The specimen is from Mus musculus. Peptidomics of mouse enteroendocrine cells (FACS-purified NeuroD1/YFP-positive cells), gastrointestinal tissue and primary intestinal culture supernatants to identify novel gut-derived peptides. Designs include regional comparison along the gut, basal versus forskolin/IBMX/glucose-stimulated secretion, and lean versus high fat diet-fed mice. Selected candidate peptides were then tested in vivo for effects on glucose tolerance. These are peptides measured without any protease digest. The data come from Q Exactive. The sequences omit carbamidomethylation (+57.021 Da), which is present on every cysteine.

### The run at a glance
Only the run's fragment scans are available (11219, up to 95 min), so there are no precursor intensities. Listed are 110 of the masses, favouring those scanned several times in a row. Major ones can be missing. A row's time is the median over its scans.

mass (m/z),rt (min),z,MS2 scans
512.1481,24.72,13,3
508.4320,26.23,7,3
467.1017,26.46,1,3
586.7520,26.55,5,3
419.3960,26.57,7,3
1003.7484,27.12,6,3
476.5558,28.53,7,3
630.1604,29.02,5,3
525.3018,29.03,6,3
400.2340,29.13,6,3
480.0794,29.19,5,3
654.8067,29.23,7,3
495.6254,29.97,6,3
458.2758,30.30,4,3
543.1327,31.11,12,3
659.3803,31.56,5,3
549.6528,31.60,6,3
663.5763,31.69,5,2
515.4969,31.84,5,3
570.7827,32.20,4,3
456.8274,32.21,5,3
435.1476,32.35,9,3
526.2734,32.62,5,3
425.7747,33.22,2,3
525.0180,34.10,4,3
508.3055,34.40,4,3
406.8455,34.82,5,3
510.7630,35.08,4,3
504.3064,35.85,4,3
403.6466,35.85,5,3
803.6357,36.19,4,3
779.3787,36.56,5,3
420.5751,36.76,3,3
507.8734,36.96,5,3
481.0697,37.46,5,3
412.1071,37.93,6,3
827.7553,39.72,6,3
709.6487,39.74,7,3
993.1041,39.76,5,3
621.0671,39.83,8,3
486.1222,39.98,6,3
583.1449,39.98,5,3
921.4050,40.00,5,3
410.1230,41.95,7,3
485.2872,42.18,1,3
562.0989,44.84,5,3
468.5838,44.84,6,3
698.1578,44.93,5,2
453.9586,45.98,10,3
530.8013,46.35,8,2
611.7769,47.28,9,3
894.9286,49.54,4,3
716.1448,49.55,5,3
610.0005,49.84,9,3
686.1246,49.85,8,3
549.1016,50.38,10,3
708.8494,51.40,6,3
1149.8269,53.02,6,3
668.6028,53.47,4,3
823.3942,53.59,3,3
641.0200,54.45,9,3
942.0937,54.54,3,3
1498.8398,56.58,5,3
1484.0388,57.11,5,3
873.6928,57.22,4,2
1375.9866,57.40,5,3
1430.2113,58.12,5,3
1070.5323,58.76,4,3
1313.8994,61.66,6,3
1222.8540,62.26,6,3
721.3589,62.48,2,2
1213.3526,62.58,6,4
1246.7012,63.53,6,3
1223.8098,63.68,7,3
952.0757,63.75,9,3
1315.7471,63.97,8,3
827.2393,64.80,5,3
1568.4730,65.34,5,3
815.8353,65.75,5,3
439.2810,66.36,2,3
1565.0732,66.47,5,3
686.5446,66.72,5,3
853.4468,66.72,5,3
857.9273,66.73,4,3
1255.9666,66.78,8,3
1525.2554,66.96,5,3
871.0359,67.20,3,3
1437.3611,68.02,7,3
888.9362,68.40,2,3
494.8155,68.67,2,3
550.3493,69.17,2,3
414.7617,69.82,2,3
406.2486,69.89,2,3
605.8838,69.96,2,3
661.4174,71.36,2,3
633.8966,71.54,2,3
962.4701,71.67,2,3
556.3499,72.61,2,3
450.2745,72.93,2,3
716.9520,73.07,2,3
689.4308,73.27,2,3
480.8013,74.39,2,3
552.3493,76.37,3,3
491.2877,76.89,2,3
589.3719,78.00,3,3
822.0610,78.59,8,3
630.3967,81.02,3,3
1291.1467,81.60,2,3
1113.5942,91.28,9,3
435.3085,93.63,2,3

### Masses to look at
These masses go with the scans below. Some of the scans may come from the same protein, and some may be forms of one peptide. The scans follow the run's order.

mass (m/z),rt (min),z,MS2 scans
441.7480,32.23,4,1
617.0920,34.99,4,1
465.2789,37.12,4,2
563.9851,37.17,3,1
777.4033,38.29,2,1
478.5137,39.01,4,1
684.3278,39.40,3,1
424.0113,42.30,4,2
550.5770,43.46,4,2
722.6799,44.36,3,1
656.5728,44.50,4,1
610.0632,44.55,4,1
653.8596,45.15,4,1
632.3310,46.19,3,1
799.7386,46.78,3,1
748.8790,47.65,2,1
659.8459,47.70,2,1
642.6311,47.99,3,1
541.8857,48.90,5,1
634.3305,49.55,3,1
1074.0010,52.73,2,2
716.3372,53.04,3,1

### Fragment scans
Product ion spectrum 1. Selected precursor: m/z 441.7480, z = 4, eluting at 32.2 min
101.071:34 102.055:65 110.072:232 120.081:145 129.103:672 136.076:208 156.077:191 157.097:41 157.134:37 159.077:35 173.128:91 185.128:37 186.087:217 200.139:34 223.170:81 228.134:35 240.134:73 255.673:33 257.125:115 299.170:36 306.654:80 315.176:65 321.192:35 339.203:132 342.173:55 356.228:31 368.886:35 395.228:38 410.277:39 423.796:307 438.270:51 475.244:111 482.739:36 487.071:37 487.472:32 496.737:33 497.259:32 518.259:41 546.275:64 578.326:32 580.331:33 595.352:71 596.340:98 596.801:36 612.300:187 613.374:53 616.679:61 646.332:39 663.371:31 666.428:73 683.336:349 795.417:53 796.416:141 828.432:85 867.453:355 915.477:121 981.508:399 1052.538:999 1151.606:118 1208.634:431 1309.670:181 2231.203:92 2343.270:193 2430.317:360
Best hit: QKVVTGVANALAHRYH - 99%
Source protein: Hemoglobin fetal subunit beta (P02081, Bos taurus) (or a close relative), a common contaminant
What each peak is:
y1 156.077
y3 475.244
y4 612.300
y4 2+ 306.654
y5 683.336
y5 2+ 342.173
y6 796.416
y7 867.453
y8 981.508
y9 1052.538
y10 1151.606
y11 1208.634
y12 1309.670
b3 356.228
b6 613.374
y8-NH3 2+ 482.739
y9-NH3 2+ 518.259
y12-H2O 2+ 646.332
b2-NH3 240.134
b3-NH3 339.203
b4-NH3 438.270
b6-H2O 595.352
b6-NH3 596.340
a1 101.071
internal GV-CO 129.103
internal GV 157.097
internal AL-CO 157.134
internal TG 159.077
internal AL 185.128
internal AN 186.087
internal GVA 228.134
internal ANA 257.125
internal NAL 299.170
Imm-H 110.072
Imm-Y 136.076

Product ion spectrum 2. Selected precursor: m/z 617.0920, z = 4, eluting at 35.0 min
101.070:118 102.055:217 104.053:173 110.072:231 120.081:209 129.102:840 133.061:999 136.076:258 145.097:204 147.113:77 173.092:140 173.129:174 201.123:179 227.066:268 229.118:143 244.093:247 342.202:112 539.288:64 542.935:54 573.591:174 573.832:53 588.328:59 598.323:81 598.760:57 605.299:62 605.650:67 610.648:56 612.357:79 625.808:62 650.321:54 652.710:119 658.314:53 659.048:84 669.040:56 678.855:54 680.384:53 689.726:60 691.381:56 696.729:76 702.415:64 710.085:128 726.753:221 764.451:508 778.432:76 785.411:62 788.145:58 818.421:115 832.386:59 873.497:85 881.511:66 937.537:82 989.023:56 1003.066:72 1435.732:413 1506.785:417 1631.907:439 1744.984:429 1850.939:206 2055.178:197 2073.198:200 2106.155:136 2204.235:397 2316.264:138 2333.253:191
Best hit: VELLKHKPKATEEQLKTVMEN - 90%
Source protein: Albumin (ALB, P02769, Bos taurus), a common contaminant
What each peak is:
y1 133.061
b2 229.118
b3 342.202
b14 1631.907
b15 1744.984
b18 2073.198
b19 2204.235
b20 2333.253
b20 3+ 778.432
y2-H2O 244.093
y18-H2O 2106.155
b18-H2O 2055.178
b20-NH3 2316.264
a2 201.123
Imm-Q 101.070
Imm-E 102.055
Imm-M 104.053
Imm-H 110.072

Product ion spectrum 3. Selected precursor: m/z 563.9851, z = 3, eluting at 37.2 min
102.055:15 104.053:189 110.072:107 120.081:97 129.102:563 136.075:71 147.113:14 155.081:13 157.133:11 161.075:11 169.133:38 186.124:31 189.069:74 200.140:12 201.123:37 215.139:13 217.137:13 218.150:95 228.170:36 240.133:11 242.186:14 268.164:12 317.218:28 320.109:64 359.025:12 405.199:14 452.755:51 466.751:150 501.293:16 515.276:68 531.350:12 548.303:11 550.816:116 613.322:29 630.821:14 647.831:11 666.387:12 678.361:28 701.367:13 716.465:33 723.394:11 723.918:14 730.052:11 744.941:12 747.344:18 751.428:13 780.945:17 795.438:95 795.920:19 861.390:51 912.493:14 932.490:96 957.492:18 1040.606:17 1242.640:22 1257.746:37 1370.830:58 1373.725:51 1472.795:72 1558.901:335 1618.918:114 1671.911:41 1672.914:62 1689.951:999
Best hit: MGMLKGENLGKTIVKA - 99%
Source protein: Prostaglandin reductase 1 (Ptgr1, Q91YR9)
What each peak is:
y2 218.150
y3 317.218
y5 531.350
y7 716.465
y12 1257.746
y13 1370.830
y14 2+ 751.428
y14 3+ 501.293
y15 1558.901
b2 189.069
b3 320.109
b7 747.344
b8 861.390
b12 2+ 630.821
b13 1373.725
b14 1472.795
y2-H2O 200.140
y2-NH3 201.123
b12-H2O 1242.640
b13-H2O 2+ 678.361
a2 161.075
Imm-E 102.055
Imm-M 104.053

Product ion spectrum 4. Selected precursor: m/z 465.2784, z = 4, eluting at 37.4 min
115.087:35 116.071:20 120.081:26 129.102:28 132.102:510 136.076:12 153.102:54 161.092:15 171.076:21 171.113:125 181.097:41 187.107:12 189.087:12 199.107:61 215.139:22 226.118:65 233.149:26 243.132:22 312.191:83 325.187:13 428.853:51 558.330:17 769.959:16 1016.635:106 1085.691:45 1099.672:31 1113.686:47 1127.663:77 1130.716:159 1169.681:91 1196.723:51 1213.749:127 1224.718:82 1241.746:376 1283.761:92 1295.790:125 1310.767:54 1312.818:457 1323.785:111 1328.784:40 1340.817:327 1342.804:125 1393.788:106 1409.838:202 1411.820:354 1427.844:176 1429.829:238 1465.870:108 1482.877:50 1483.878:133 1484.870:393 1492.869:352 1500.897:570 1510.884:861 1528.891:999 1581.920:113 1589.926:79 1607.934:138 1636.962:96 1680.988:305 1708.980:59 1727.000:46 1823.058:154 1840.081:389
Best hit: IVRYTRKVPQVSTPTL - 99%
Source protein: Albumin (ALB, P02769, Bos taurus), a common contaminant
What each peak is:
y1 132.102
y2 233.149
b8 1016.635
b9 1113.686
b10 1241.746
b11 1340.817
b12 1427.844
b13 1528.891
b15 1727.000
y2-H2O 215.139
y3-H2O 312.191
b10-NH3 1224.718
b11-NH3 1323.785
b12-H2O 1409.838
b13-H2O 1510.884
b14-H2O 1607.934
b15-H2O 1708.980
a9 1085.691
a10 1213.749
a11 1312.818
a13 1500.897
internal ST-CO 161.092
internal ST-H2O 171.076
internal TP-CO 171.113
internal TP-H2O 181.097
internal VS 187.107
internal ST 189.087
internal TP 199.107
internal PQ 226.118
internal VPQ 325.187
Imm-Y 136.076

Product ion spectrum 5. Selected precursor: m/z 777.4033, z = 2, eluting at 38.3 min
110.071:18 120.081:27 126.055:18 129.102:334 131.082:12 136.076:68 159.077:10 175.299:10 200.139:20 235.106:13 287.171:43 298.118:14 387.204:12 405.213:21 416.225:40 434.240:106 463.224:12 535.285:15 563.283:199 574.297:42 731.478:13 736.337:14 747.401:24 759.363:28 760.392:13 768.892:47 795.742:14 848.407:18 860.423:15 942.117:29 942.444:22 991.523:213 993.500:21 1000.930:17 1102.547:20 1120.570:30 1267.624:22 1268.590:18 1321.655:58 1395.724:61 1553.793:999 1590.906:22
Best hit: SAKFEPFSNKGQTL - 90%
Source protein: Calreticulin (Calr, P14211)
What each peak is:
y7 747.401
y9 991.523
y10 1120.570
y11 1267.624
y12 1395.724
b2 159.077
b3 287.171
b4 434.240
b5 563.283
b12 1321.655
y10-H2O 1102.547
b4-H2O 416.225
a2 131.082
a5 535.285
precursor-NH3 2+ 768.892
precursor 1553.793
internal KFE-H2O 387.204
internal KFE 405.213
internal PFSNK 574.297
Imm-F 120.081

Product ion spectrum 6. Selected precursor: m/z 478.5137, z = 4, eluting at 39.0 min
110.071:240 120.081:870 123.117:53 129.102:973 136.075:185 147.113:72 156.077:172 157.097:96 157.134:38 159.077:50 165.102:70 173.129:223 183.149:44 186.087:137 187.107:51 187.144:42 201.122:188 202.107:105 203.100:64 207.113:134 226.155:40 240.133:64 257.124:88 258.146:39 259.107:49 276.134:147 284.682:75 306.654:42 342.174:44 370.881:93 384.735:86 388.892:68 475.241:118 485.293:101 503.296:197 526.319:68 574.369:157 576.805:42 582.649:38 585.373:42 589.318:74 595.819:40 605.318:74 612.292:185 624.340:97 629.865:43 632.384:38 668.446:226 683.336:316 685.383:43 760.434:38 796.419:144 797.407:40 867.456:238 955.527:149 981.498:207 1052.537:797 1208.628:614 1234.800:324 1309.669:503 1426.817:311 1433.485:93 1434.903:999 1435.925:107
Against scan 1, the neutral mass is about 147.06 Da heavier. The peaks in common include scan 1's y5, y5 2+, y6, y7, y8, y9, y11 and y12. Moved by the same mass: that scan's b3 to 503.296 (b4 here), b6 to 760.434 (b7 here).
Best hit: FQKVVTGVANALAHRYH - 99%
Source protein: Hemoglobin fetal subunit beta (P02081, Bos taurus) (or a close relative), a common contaminant
What each peak is:
y1 156.077
y3 475.241
y4 2+ 306.654
y5 683.336
y5 2+ 342.174
y6 796.419
y7 867.456
y8 981.498
y9 1052.537
y11 1208.628
y12 1309.669
b2 276.134
b4 503.296
b7 760.434
b2-NH3 259.107
internal GV-CO 129.102
internal GV 157.097
internal TG 159.077
internal VT-CO 173.129
internal AN 186.087
internal VT 201.122
internal VTG-H2O 240.133
internal ANA 257.124
internal VTG 258.146
Imm-H 110.071
Imm-F 120.081
Imm-Y 136.075

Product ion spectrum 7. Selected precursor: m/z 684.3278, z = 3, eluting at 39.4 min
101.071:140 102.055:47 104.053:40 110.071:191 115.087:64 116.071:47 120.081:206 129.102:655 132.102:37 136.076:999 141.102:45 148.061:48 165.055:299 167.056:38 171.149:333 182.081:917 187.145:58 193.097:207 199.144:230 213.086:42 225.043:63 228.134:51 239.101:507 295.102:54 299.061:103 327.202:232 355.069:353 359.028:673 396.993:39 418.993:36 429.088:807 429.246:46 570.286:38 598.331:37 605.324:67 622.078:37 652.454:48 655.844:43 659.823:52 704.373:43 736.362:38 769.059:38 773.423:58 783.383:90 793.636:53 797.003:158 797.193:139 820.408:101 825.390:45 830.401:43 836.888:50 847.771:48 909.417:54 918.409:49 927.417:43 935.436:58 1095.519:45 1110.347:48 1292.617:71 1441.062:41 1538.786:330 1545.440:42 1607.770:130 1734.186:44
Best hit: VVQFTVKHEQNIDCGGGY - 90%
Source protein: Calreticulin (Calr, P14211)
What each peak is:
y1 182.081
y2 239.101
b2 199.144
b3 327.202
b11 2+ 655.844
b13 1538.786
b17 2+ 935.436
y16-NH3 2+ 918.409
a2 171.149
internal VQ 228.134
Imm-Q 101.071
Imm-E 102.055
Imm-H 110.071
Imm-F 120.081
Imm-Y 136.076

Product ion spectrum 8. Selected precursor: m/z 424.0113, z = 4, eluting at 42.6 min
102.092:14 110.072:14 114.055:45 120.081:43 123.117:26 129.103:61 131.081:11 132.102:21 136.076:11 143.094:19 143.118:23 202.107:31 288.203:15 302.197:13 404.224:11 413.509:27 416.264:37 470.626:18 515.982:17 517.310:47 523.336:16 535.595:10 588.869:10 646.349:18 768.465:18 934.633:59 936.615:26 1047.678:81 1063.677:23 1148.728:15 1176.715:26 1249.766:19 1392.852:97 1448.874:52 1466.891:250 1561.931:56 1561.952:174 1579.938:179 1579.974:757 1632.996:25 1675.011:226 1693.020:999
Best hit: [Acetyl]-AGLPRRIIKETQRL - 99%
Source protein: Ubiquitin-conjugating enzyme E2 N (Ube2n, P61089)
What each peak is:
y1 132.102
y2 288.203
y3 416.264
y4 517.310
y5 646.349
y11 3+ 470.626
y13 1579.974
b1 114.055
b9 1047.678
b10 1176.715
b10 2+ 588.869
b13 1561.931
y11-NH3 1392.852
y13-H2O 1561.952
a10 1148.728
precursor 1693.020

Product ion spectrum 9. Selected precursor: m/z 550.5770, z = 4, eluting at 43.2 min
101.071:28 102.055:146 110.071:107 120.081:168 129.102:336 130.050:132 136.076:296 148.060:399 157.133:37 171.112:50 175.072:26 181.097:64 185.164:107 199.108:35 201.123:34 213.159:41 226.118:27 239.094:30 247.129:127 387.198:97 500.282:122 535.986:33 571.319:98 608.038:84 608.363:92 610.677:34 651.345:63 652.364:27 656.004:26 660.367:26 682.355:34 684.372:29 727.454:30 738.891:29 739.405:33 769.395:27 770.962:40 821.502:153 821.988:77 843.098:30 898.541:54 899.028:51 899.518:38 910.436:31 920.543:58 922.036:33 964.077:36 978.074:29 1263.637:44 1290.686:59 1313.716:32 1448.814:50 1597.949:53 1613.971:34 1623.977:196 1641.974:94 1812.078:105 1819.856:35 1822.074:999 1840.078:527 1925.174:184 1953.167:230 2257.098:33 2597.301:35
Best hit: LIVRYTRKVPQVSTPTLVE - 90%
Source protein: Albumin (ALB, P02769, Bos taurus), a common contaminant
What each peak is:
y1 148.060
y2 247.129
b12 2+ 727.454
b13 2+ 770.962
b14 1641.974
b16 1840.078
b16 2+ 920.543
b17 1953.167
y1-H2O 130.050
b14-H2O 1623.977
b16-H2O 1822.074
a16 1812.078
a17 1925.174
internal TP-CO 171.112
internal TP-H2O 181.097
internal IV-CO 185.164
internal TP 199.108
internal IV 213.159
internal PQ 226.118
Imm-Q 101.071
Imm-E 102.055
Imm-Y 136.076

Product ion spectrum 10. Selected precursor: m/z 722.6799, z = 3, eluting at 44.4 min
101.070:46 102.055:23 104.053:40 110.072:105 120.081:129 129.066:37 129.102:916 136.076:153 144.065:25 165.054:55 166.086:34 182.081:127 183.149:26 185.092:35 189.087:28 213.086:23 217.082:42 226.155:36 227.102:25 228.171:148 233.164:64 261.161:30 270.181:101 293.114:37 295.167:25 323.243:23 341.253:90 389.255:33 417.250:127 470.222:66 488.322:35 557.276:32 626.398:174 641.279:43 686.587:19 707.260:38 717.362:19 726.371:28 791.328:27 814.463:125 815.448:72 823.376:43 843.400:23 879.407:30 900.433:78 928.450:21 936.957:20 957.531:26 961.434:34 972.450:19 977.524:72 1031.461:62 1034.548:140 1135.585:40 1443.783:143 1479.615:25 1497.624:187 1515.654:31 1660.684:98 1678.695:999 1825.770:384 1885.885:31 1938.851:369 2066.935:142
Best hit: VKLFPSGLDQKDMHGDSEY - 99%
Source protein: Calreticulin (Calr, P14211)
What each peak is:
y1 182.081
y6 707.260
y14 2+ 791.328
y15 1678.695
y16 1825.770
y17 1938.851
y18 2066.935
b2 228.171
b3 341.253
b4 488.322
b9 957.531
b17 2+ 928.450
y2-H2O 293.114
y15-H2O 1660.684
b3-H2O 323.243
internal PS 185.092
internal SE-CO 189.087
internal SE 217.082
internal LF-CO 233.164
internal LF 261.161
internal KLF 389.255
internal PSGLD 470.222
Imm-Q 101.070
Imm-E 102.055
Imm-M 104.053
Imm-H 110.072
Imm-F 120.081
Imm-Y 136.076

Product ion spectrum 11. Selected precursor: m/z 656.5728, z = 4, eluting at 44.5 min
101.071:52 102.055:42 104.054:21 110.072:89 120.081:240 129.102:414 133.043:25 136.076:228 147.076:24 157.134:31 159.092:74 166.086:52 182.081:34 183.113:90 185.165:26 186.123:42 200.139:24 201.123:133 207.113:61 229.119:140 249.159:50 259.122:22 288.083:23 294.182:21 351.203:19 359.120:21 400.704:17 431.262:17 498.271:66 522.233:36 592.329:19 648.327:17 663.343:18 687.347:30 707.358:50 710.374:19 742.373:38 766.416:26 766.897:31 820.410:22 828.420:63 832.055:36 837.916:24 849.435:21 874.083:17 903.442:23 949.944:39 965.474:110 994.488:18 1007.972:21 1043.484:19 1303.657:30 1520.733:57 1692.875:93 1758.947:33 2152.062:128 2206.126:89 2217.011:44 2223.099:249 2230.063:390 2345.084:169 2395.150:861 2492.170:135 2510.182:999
Best hit: LDGDAWTNRWVESKHKSDFGKF - 90%
Source protein: Calreticulin (Calr, P14211)
What each peak is:
y1 166.086
y2 294.182
y3 351.203
y4 498.271
y7 828.420
y8 965.474
y17 2152.062
y18 2223.099
y20 2395.150
y21 2510.182
b2 229.119
y21-H2O 2492.170
a2 201.123
internal GK 186.123
internal DGD 288.083
internal DGDA 359.120
Imm-E 102.055
Imm-H 110.072
Imm-F 120.081
Imm-W 159.092

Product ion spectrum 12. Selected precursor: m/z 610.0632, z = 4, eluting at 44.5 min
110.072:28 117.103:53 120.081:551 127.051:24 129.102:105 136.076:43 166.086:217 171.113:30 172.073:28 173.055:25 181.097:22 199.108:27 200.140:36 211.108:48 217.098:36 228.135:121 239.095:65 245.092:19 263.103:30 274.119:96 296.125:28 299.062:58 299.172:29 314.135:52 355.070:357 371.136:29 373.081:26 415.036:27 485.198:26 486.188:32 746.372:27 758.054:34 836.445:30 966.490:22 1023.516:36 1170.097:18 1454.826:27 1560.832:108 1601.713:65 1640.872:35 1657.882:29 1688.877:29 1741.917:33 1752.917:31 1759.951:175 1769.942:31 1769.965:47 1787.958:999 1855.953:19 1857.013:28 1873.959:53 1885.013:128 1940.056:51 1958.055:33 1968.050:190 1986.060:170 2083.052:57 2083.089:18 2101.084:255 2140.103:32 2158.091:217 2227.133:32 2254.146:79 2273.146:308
Best hit: VQAKSWTLKKHFEGFPTDGNF - 99%
Source protein: Prostaglandin reductase 1 (Ptgr1, Q91YR9)
What each peak is:
y1 166.086
b2 228.135
b3 299.172
b12 1454.826
b15 1787.958
b16 1885.013
b17 1986.060
b18 2101.084
b19 2158.091
b20 3+ 758.054
y2-NH3 263.103
b2-NH3 211.108
b15-H2O 1769.942
b17-H2O 1968.050
b18-H2O 2083.089
b19-H2O 2140.103
b20-H2O 2254.146
a2 200.140
a16 1857.013
a17 1958.055
internal PT-CO 171.113
internal GN 172.073
internal DG 173.055
internal PT-H2O 181.097
internal PT 199.108
internal SW 274.119
internal PTD-H2O 296.125
internal PTD 314.135
internal PTDGN 485.198
Imm-H 110.072
Imm-F 120.081

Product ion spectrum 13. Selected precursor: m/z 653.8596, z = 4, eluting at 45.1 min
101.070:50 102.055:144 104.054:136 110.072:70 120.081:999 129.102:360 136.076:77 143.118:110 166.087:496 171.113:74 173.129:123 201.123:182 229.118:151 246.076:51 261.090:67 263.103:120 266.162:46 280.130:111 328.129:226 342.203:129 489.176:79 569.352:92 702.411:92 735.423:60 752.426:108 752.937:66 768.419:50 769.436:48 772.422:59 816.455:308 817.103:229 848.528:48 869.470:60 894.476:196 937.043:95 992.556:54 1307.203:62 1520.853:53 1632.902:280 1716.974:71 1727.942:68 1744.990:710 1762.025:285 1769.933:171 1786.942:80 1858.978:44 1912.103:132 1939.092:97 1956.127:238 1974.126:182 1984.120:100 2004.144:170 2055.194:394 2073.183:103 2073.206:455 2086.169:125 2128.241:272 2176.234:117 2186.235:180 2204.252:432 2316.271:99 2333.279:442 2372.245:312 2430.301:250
Compared with scan 2, this peptide measures about 147.07 Da heavier. The peaks in common include scan 2's b2, b3, b15, b18, b19 and b20. Moved by the same mass: scan 2's y1 to 280.130 (y2 here).
Best hit: VELLKHKPKATEEQLKTVMENF - 99%
Source protein: Albumin (ALB, P02769, Bos taurus), a common contaminant
What each peak is:
y1 166.087
y2 280.130
b2 229.118
b3 342.203
b7 848.528
b13 2+ 752.426
b14 2+ 816.455
b15 1744.990
b16 2+ 937.043
b17 1974.126
b18 2073.206
b19 2204.252
b19 3+ 735.423
b20 2333.279
y2-NH3 263.103
b15-NH3 1727.942
b17-H2O 1956.127
b18-H2O 2055.194
b19-H2O 2186.235
b20-NH3 2316.271
b21-NH3 2430.301
a2 201.123
internal ME 261.090
internal KH 266.162
Imm-Q 101.070
Imm-E 102.055
Imm-M 104.054
Imm-H 110.072
Imm-F 120.081

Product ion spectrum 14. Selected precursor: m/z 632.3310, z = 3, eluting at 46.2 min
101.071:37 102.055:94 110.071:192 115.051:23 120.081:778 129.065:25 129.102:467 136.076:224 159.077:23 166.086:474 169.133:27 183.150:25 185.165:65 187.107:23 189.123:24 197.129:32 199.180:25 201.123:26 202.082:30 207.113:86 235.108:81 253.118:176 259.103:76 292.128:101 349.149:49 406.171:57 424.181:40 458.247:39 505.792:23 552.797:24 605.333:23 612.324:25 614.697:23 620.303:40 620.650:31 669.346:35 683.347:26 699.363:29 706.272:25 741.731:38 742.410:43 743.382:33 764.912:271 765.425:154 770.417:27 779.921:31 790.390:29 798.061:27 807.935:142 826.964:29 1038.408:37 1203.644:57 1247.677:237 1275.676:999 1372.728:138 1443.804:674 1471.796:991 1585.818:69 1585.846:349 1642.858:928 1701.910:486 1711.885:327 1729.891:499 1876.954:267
Best hit: LRELSFGRGSTAPVGGGSF - 90%
Source protein: Protein disulfide-isomerase A6 (Pdia6, Q922R8)
What each peak is:
y1 166.086
y2 253.118
y5 424.181
y7 620.303
b12 1275.676
b13 1372.728
b14 1471.796
b15 2+ 764.912
b16 1585.846
b17 1642.858
b18 1729.891
y2-H2O 235.108
y3-H2O 292.128
y4-H2O 349.149
y5-H2O 406.171
b18-H2O 1711.885
a12 1247.677
a14 1443.804
internal GG 115.051
internal PV-CO 169.133
internal PV 197.129
internal LS 201.123
internal GGS 202.082
internal GGGS 259.103
Imm-E 102.055
Imm-F 120.081

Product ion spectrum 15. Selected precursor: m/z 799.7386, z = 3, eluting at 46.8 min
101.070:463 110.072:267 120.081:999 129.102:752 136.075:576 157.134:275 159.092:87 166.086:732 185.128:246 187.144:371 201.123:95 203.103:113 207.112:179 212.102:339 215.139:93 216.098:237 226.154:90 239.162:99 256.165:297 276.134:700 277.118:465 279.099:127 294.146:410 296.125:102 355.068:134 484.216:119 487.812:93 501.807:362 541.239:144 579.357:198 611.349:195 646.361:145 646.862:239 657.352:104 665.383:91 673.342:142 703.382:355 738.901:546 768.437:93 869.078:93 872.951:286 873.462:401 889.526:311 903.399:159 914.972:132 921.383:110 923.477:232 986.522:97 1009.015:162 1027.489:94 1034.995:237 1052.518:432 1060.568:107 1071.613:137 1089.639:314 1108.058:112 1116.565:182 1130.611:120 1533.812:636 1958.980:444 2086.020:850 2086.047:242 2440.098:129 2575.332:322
Best hit: TLKHVGPGVLSMANAGPNTNGSQF - 99%
Source protein: Peptidyl-prolyl cis-trans isomerase F, mitochondrial (Ppif, Q99KR7)
What each peak is:
y1 166.086
y2 294.146
b2 215.139
b5 579.357
b9 889.526
b10 2+ 501.807
b11 1089.639
b13 2+ 646.361
b14 2+ 703.382
b15 2+ 738.901
b16 1533.812
b18 2+ 872.951
b19 2+ 923.477
b21 2+ 1009.015
b22 2+ 1052.518
b23 2+ 1116.565
y2-H2O 276.134
y2-NH3 277.118
y9-H2O 903.399
b11-H2O 1071.613
b19-NH3 2+ 914.972
b22-H2O 2086.047
b23-NH3 2+ 1108.058
a2 187.144
internal LS 201.123
internal PN 212.102
internal NT 216.098
internal PNTNG 484.216
Imm-Q 101.070
Imm-H 110.072
Imm-F 120.081

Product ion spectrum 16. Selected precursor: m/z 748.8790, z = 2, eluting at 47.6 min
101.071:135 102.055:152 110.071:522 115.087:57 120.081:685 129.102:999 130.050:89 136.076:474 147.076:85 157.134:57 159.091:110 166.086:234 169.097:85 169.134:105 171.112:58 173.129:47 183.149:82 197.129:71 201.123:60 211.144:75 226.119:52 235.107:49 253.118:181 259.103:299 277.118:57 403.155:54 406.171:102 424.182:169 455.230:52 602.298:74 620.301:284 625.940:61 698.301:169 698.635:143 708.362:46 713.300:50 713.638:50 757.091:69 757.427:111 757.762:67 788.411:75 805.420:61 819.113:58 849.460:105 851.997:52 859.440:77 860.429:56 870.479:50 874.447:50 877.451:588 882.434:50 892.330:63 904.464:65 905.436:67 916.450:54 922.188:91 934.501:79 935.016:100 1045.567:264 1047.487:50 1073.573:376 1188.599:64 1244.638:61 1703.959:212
Compared with scan 14, the neutral mass is about 398.23 Da lighter. Shared peaks include scan 14's y1, y2, y5 and y7. Moved by the same mass: scan 14's b12 to 877.451 (b9 here), b14 to 1073.573 (b11 here), b17 to 1244.638 (b14 here).
Best hit: LSFGRGSTAPVGGGSF - 90%
Source protein: Protein disulfide-isomerase A6 (Pdia6, Q922R8)
What each peak is:
y1 166.086
y2 253.118
y5 424.182
y7 620.301
b2 201.123
b9 877.451
b11 1073.573
b14 1244.638
y2-H2O 235.107
y5-H2O 406.171
y7-H2O 602.298
b8-H2O 788.411
b9-H2O 859.440
b9-NH3 860.429
a2 173.129
a9 849.460
internal GGGS 259.103
Imm-F 120.081

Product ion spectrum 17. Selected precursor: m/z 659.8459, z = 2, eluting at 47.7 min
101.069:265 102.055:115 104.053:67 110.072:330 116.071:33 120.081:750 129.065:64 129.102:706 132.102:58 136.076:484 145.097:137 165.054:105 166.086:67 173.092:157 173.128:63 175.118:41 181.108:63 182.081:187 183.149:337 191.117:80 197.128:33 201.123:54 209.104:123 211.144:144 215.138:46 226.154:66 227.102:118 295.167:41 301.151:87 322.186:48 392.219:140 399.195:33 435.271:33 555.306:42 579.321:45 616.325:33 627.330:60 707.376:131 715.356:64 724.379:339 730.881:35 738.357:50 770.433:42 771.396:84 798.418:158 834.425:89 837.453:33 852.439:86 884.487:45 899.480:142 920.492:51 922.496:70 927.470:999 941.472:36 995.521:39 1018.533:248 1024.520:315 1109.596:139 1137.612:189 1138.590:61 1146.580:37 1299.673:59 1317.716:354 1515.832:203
Best hit: TAQPRLMEPIY - 90%
What each peak is:
y1 182.081
y2 295.167
y3 392.219
y8 1018.533
y9 1146.580
b2 173.092
b3 301.151
b7 798.418
b8 927.470
b9 1024.520
b10 1137.612
a2 145.097
a7 770.433
a8 899.480
internal PRLME 627.330
internal PRLMEP 724.379
Imm-Q 101.069
Imm-E 102.055
Imm-M 104.053
Imm-Y 136.076

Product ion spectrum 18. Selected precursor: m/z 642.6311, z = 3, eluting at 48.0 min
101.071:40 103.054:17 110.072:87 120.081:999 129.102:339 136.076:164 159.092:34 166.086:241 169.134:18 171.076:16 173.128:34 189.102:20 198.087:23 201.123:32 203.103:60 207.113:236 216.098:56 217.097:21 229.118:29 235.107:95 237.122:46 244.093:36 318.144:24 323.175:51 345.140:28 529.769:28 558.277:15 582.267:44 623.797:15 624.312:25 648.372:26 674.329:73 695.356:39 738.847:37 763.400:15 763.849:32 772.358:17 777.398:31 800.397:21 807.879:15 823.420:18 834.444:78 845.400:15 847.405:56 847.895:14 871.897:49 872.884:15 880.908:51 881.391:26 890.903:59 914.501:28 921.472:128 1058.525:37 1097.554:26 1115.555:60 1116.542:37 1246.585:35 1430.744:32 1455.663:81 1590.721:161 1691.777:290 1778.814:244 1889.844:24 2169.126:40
Best hit: FSTNETMGHSADRLAAAF - 99%
Source protein: Trifunctional enzyme subunit beta, mitochondrial (Hadhb, Q99JY0)
What each peak is:
y1 166.086
y2 237.122
y6 648.372
y7 763.400
y8 834.444
y9 921.472
y10 1058.525
y10 2+ 529.769
y11 1115.555
y11 2+ 558.277
y12 1246.585
y12 2+ 623.797
y13 2+ 674.329
y14 2+ 738.847
y15 1590.721
y16 1691.777
y17 1778.814
b2 235.107
b16 2+ 845.400
b17 2+ 880.908
y11-H2O 1097.554
y17-NH3 2+ 881.391
b2-H2O 217.097
b3-H2O 318.144
b17-H2O 2+ 871.897
a2 207.113
internal TN-H2O 198.087
internal TN 216.098
internal NE 244.093
internal TNE 345.140
Imm-H 110.072
Imm-F 120.081

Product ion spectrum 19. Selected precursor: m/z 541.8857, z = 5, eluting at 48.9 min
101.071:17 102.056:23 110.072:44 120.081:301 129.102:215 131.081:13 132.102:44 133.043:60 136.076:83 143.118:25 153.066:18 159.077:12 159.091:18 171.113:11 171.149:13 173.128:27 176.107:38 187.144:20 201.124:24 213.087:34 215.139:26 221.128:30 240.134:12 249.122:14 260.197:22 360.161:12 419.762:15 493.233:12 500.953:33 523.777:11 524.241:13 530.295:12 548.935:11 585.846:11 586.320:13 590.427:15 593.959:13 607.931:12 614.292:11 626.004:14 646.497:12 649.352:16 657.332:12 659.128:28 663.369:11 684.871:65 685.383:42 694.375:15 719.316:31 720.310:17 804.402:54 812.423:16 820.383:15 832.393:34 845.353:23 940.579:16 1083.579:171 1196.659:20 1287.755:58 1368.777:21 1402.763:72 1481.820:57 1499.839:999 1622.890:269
Best hit: FTFHADICTLPDTEKQIKKQTAL - 90%
Source protein: Albumin (ALB, P02769, Bos taurus), a common contaminant
What each peak is:
y1 132.102
y11 1287.755
y12 1402.763
y13 1499.839
b2 249.122
b6 719.316
b6 2+ 360.161
b7 832.393
y13-H2O 1481.820
a2 221.128
a7 804.402
internal TL-CO 187.144
internal PD 213.087
internal TL 215.139
Imm-Q 101.071
Imm-E 102.056
Imm-H 110.072
Imm-F 120.081
Imm-C(cam) 133.043

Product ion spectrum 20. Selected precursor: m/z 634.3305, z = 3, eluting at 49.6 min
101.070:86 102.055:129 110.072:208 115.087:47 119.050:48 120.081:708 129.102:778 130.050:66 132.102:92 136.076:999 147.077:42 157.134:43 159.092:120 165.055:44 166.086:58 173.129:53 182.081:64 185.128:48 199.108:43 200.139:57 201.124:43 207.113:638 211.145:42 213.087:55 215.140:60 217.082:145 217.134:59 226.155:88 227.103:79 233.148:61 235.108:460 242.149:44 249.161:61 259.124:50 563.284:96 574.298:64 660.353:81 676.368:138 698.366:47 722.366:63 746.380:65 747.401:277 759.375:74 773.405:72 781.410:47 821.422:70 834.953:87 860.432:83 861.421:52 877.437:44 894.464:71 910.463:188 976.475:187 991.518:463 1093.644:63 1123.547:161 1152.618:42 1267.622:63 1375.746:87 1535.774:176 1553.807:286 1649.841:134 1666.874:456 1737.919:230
Compared with scan 5, the neutral mass is about 347.18 Da heavier. The peaks in common include scan 5's y7, y9 and y11. Shifted by that mass: that scan's b4 to 781.410 (b7 here), b5 to 910.463 (b8 here).
Best hit: YALSAKFEPFSNKGQTL - 99%
Source protein: Calreticulin (Calr, P14211)
What each peak is:
y1 132.102
y2 233.148
y7 747.401
y8 894.464
y9 991.518
y11 1267.622
y12 2+ 698.366
y14 1553.807
y15 1666.874
y16 1737.919
b2 235.108
b7 781.410
b8 910.463
y2-H2O 215.140
y8-NH3 877.437
y14-H2O 1535.774
y15-NH3 1649.841
a2 207.113
internal AL-CO 157.134
internal LS-CO 173.129
internal AL 185.128
internal EP-CO 199.108
internal AK 200.139
internal LS 201.124
internal EP 227.103
internal PFSNK 574.298
Imm-Q 101.070
Imm-E 102.055
Imm-F 120.081
Imm-Y 136.076

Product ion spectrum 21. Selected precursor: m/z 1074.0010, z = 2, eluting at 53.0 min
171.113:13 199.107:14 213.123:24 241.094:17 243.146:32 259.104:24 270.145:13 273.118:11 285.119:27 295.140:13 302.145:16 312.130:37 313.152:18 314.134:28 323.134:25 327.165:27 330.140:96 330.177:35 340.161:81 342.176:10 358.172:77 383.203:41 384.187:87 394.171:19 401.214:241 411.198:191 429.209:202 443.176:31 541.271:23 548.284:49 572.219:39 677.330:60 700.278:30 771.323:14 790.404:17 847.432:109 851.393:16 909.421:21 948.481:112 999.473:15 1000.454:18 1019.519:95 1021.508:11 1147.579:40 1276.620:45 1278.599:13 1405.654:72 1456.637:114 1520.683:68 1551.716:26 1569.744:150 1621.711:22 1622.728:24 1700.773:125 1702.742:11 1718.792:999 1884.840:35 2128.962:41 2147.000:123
Best hit: ASGGGVPTDEEQATGLEREIM - 99%
Source protein: Cytochrome c oxidase subunit 5B, mitochondrial (Cox5b, P19536)
What each peak is:
y4 548.284
y5 677.330
y6 790.404
y7 847.432
y8 948.481
y9 1019.519
y10 1147.579
y11 1276.620
y12 1405.654
y13 1520.683
y15 1718.792
y16 2+ 909.421
b4 273.118
b5 330.140
b6 429.209
b19 1884.840
b20 2+ 999.473
y15-H2O 1700.773
y15-NH3 2+ 851.393
b5-H2O 312.130
b6-H2O 411.198
a5 302.145
a6 401.214
precursor 2147.000
internal GL 171.113
internal PT 199.107
internal SGGG 259.104
internal PTD 314.134
internal QATG 358.172
internal PTDE 443.176
internal PTDEE 572.219
internal PTDEEQ 700.278

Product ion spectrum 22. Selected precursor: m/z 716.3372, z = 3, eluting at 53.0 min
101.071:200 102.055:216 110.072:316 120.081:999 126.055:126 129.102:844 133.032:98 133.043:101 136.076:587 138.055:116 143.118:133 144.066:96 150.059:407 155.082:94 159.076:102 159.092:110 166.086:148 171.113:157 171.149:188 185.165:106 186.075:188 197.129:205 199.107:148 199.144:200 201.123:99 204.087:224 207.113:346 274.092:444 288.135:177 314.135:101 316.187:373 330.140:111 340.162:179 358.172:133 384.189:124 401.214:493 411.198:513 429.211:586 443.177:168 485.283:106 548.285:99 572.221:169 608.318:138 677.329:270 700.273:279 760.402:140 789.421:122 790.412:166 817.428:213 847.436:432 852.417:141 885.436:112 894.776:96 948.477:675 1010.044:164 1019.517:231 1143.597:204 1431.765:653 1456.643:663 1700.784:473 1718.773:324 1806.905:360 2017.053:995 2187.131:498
Same neutral mass as scan 21, in a different charge state and at about the same time. The peaks in common include scan 21's b6, y4, y5, y6, y7, y8, y9 and y15.
Best hit: ASGGGVPTDEEQATGLEREIM - 99%
Source protein: Cytochrome c oxidase subunit 5B, mitochondrial (Cox5b, P19536)
What each peak is:
y1 150.059
y4 548.285
y5 677.329
y6 790.412
y7 847.436
y8 948.477
y9 1019.517
y15 1718.773
b2 159.076
b5 330.140
b6 429.211
y15-H2O 1700.784
b6-H2O 411.198
a6 401.214
internal PTD 314.135
internal QATG 358.172
internal PTDE 443.177
internal PTDEE 572.221
internal PTDEEQ 700.273
Imm-Q 101.071
Imm-E 102.055

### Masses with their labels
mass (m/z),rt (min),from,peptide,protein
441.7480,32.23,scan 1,QKVVTGVANALAHRYH,"Hemoglobin fetal subunit beta (P02081) of Bos taurus (or a close relative), a contaminant"
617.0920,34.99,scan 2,VELLKHKPKATEEQLKTVMEN,"ALB of Bos taurus, a contaminant"
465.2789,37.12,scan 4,IVRYTRKVPQVSTPTL,"ALB of Bos taurus, a contaminant"
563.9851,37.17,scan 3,MGMLKGENLGKTIVKA,Ptgr1
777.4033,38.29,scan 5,SAKFEPFSNKGQTL,Calr
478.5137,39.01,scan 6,FQKVVTGVANALAHRYH,"Hemoglobin fetal subunit beta (P02081) of Bos taurus (or a close relative), a contaminant"
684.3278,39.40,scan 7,VVQFTVKHEQNIDCGGGY,Calr
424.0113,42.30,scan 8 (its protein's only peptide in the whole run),[Acetyl]-AGLPRRIIKETQRL,Ube2n (rests on one peptide)
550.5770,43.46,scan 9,LIVRYTRKVPQVSTPTLVE,"ALB of Bos taurus, a contaminant"
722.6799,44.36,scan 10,VKLFPSGLDQKDMHGDSEY,Calr
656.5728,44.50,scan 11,LDGDAWTNRWVESKHKSDFGKF,Calr
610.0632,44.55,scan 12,VQAKSWTLKKHFEGFPTDGNF,Ptgr1
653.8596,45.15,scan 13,VELLKHKPKATEEQLKTVMENF,"ALB of Bos taurus, a contaminant"
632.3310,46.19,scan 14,LRELSFGRGSTAPVGGGSF,Pdia6
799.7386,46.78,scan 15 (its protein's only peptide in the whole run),TLKHVGPGVLSMANAGPNTNGSQF,Ppif (rests on one peptide)
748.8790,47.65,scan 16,LSFGRGSTAPVGGGSF,Pdia6
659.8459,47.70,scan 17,TAQPRLMEPIY,-
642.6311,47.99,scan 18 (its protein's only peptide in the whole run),FSTNETMGHSADRLAAAF,Hadhb (rests on one peptide)
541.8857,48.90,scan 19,FTFHADICTLPDTEKQIKKQTAL,"ALB of Bos taurus, a contaminant"
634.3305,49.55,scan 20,YALSAKFEPFSNKGQTL,Calr
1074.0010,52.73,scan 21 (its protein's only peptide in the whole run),ASGGGVPTDEEQATGLEREIM,Cox5b (rests on one peptide)
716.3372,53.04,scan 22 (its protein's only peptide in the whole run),ASGGGVPTDEEQATGLEREIM,Cox5b (rests on one peptide)

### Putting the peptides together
- Scans 1 and 6: 2 peptides of Hemoglobin fetal subunit beta (P02081, Bos taurus), a common contaminant. These scans cover residues 129-145 of its 145 residues.
- Scans 2, 4, 9, 13 and 19: 5 peptides of Albumin (ALB, P02769, Bos taurus), a common contaminant. These scans cover residues 430-448 and 530-574 of its 607 residues.
- Scans 3 and 12: 2 peptides of Prostaglandin reductase 1 (Ptgr1, Q91YR9). These scans cover residues 2-22 and 314-329 of its 329 residues.
- Scans 5, 7, 10, 11 and 20: 5 peptides of Calreticulin (Calr, P14211). These scans cover residues 28-49 and 75-128 of its 416 residues.
- Scans 14 and 16: 2 peptides of Protein disulfide-isomerase A6 (Pdia6, Q922R8). These scans cover residues 385-403 of its 440 residues.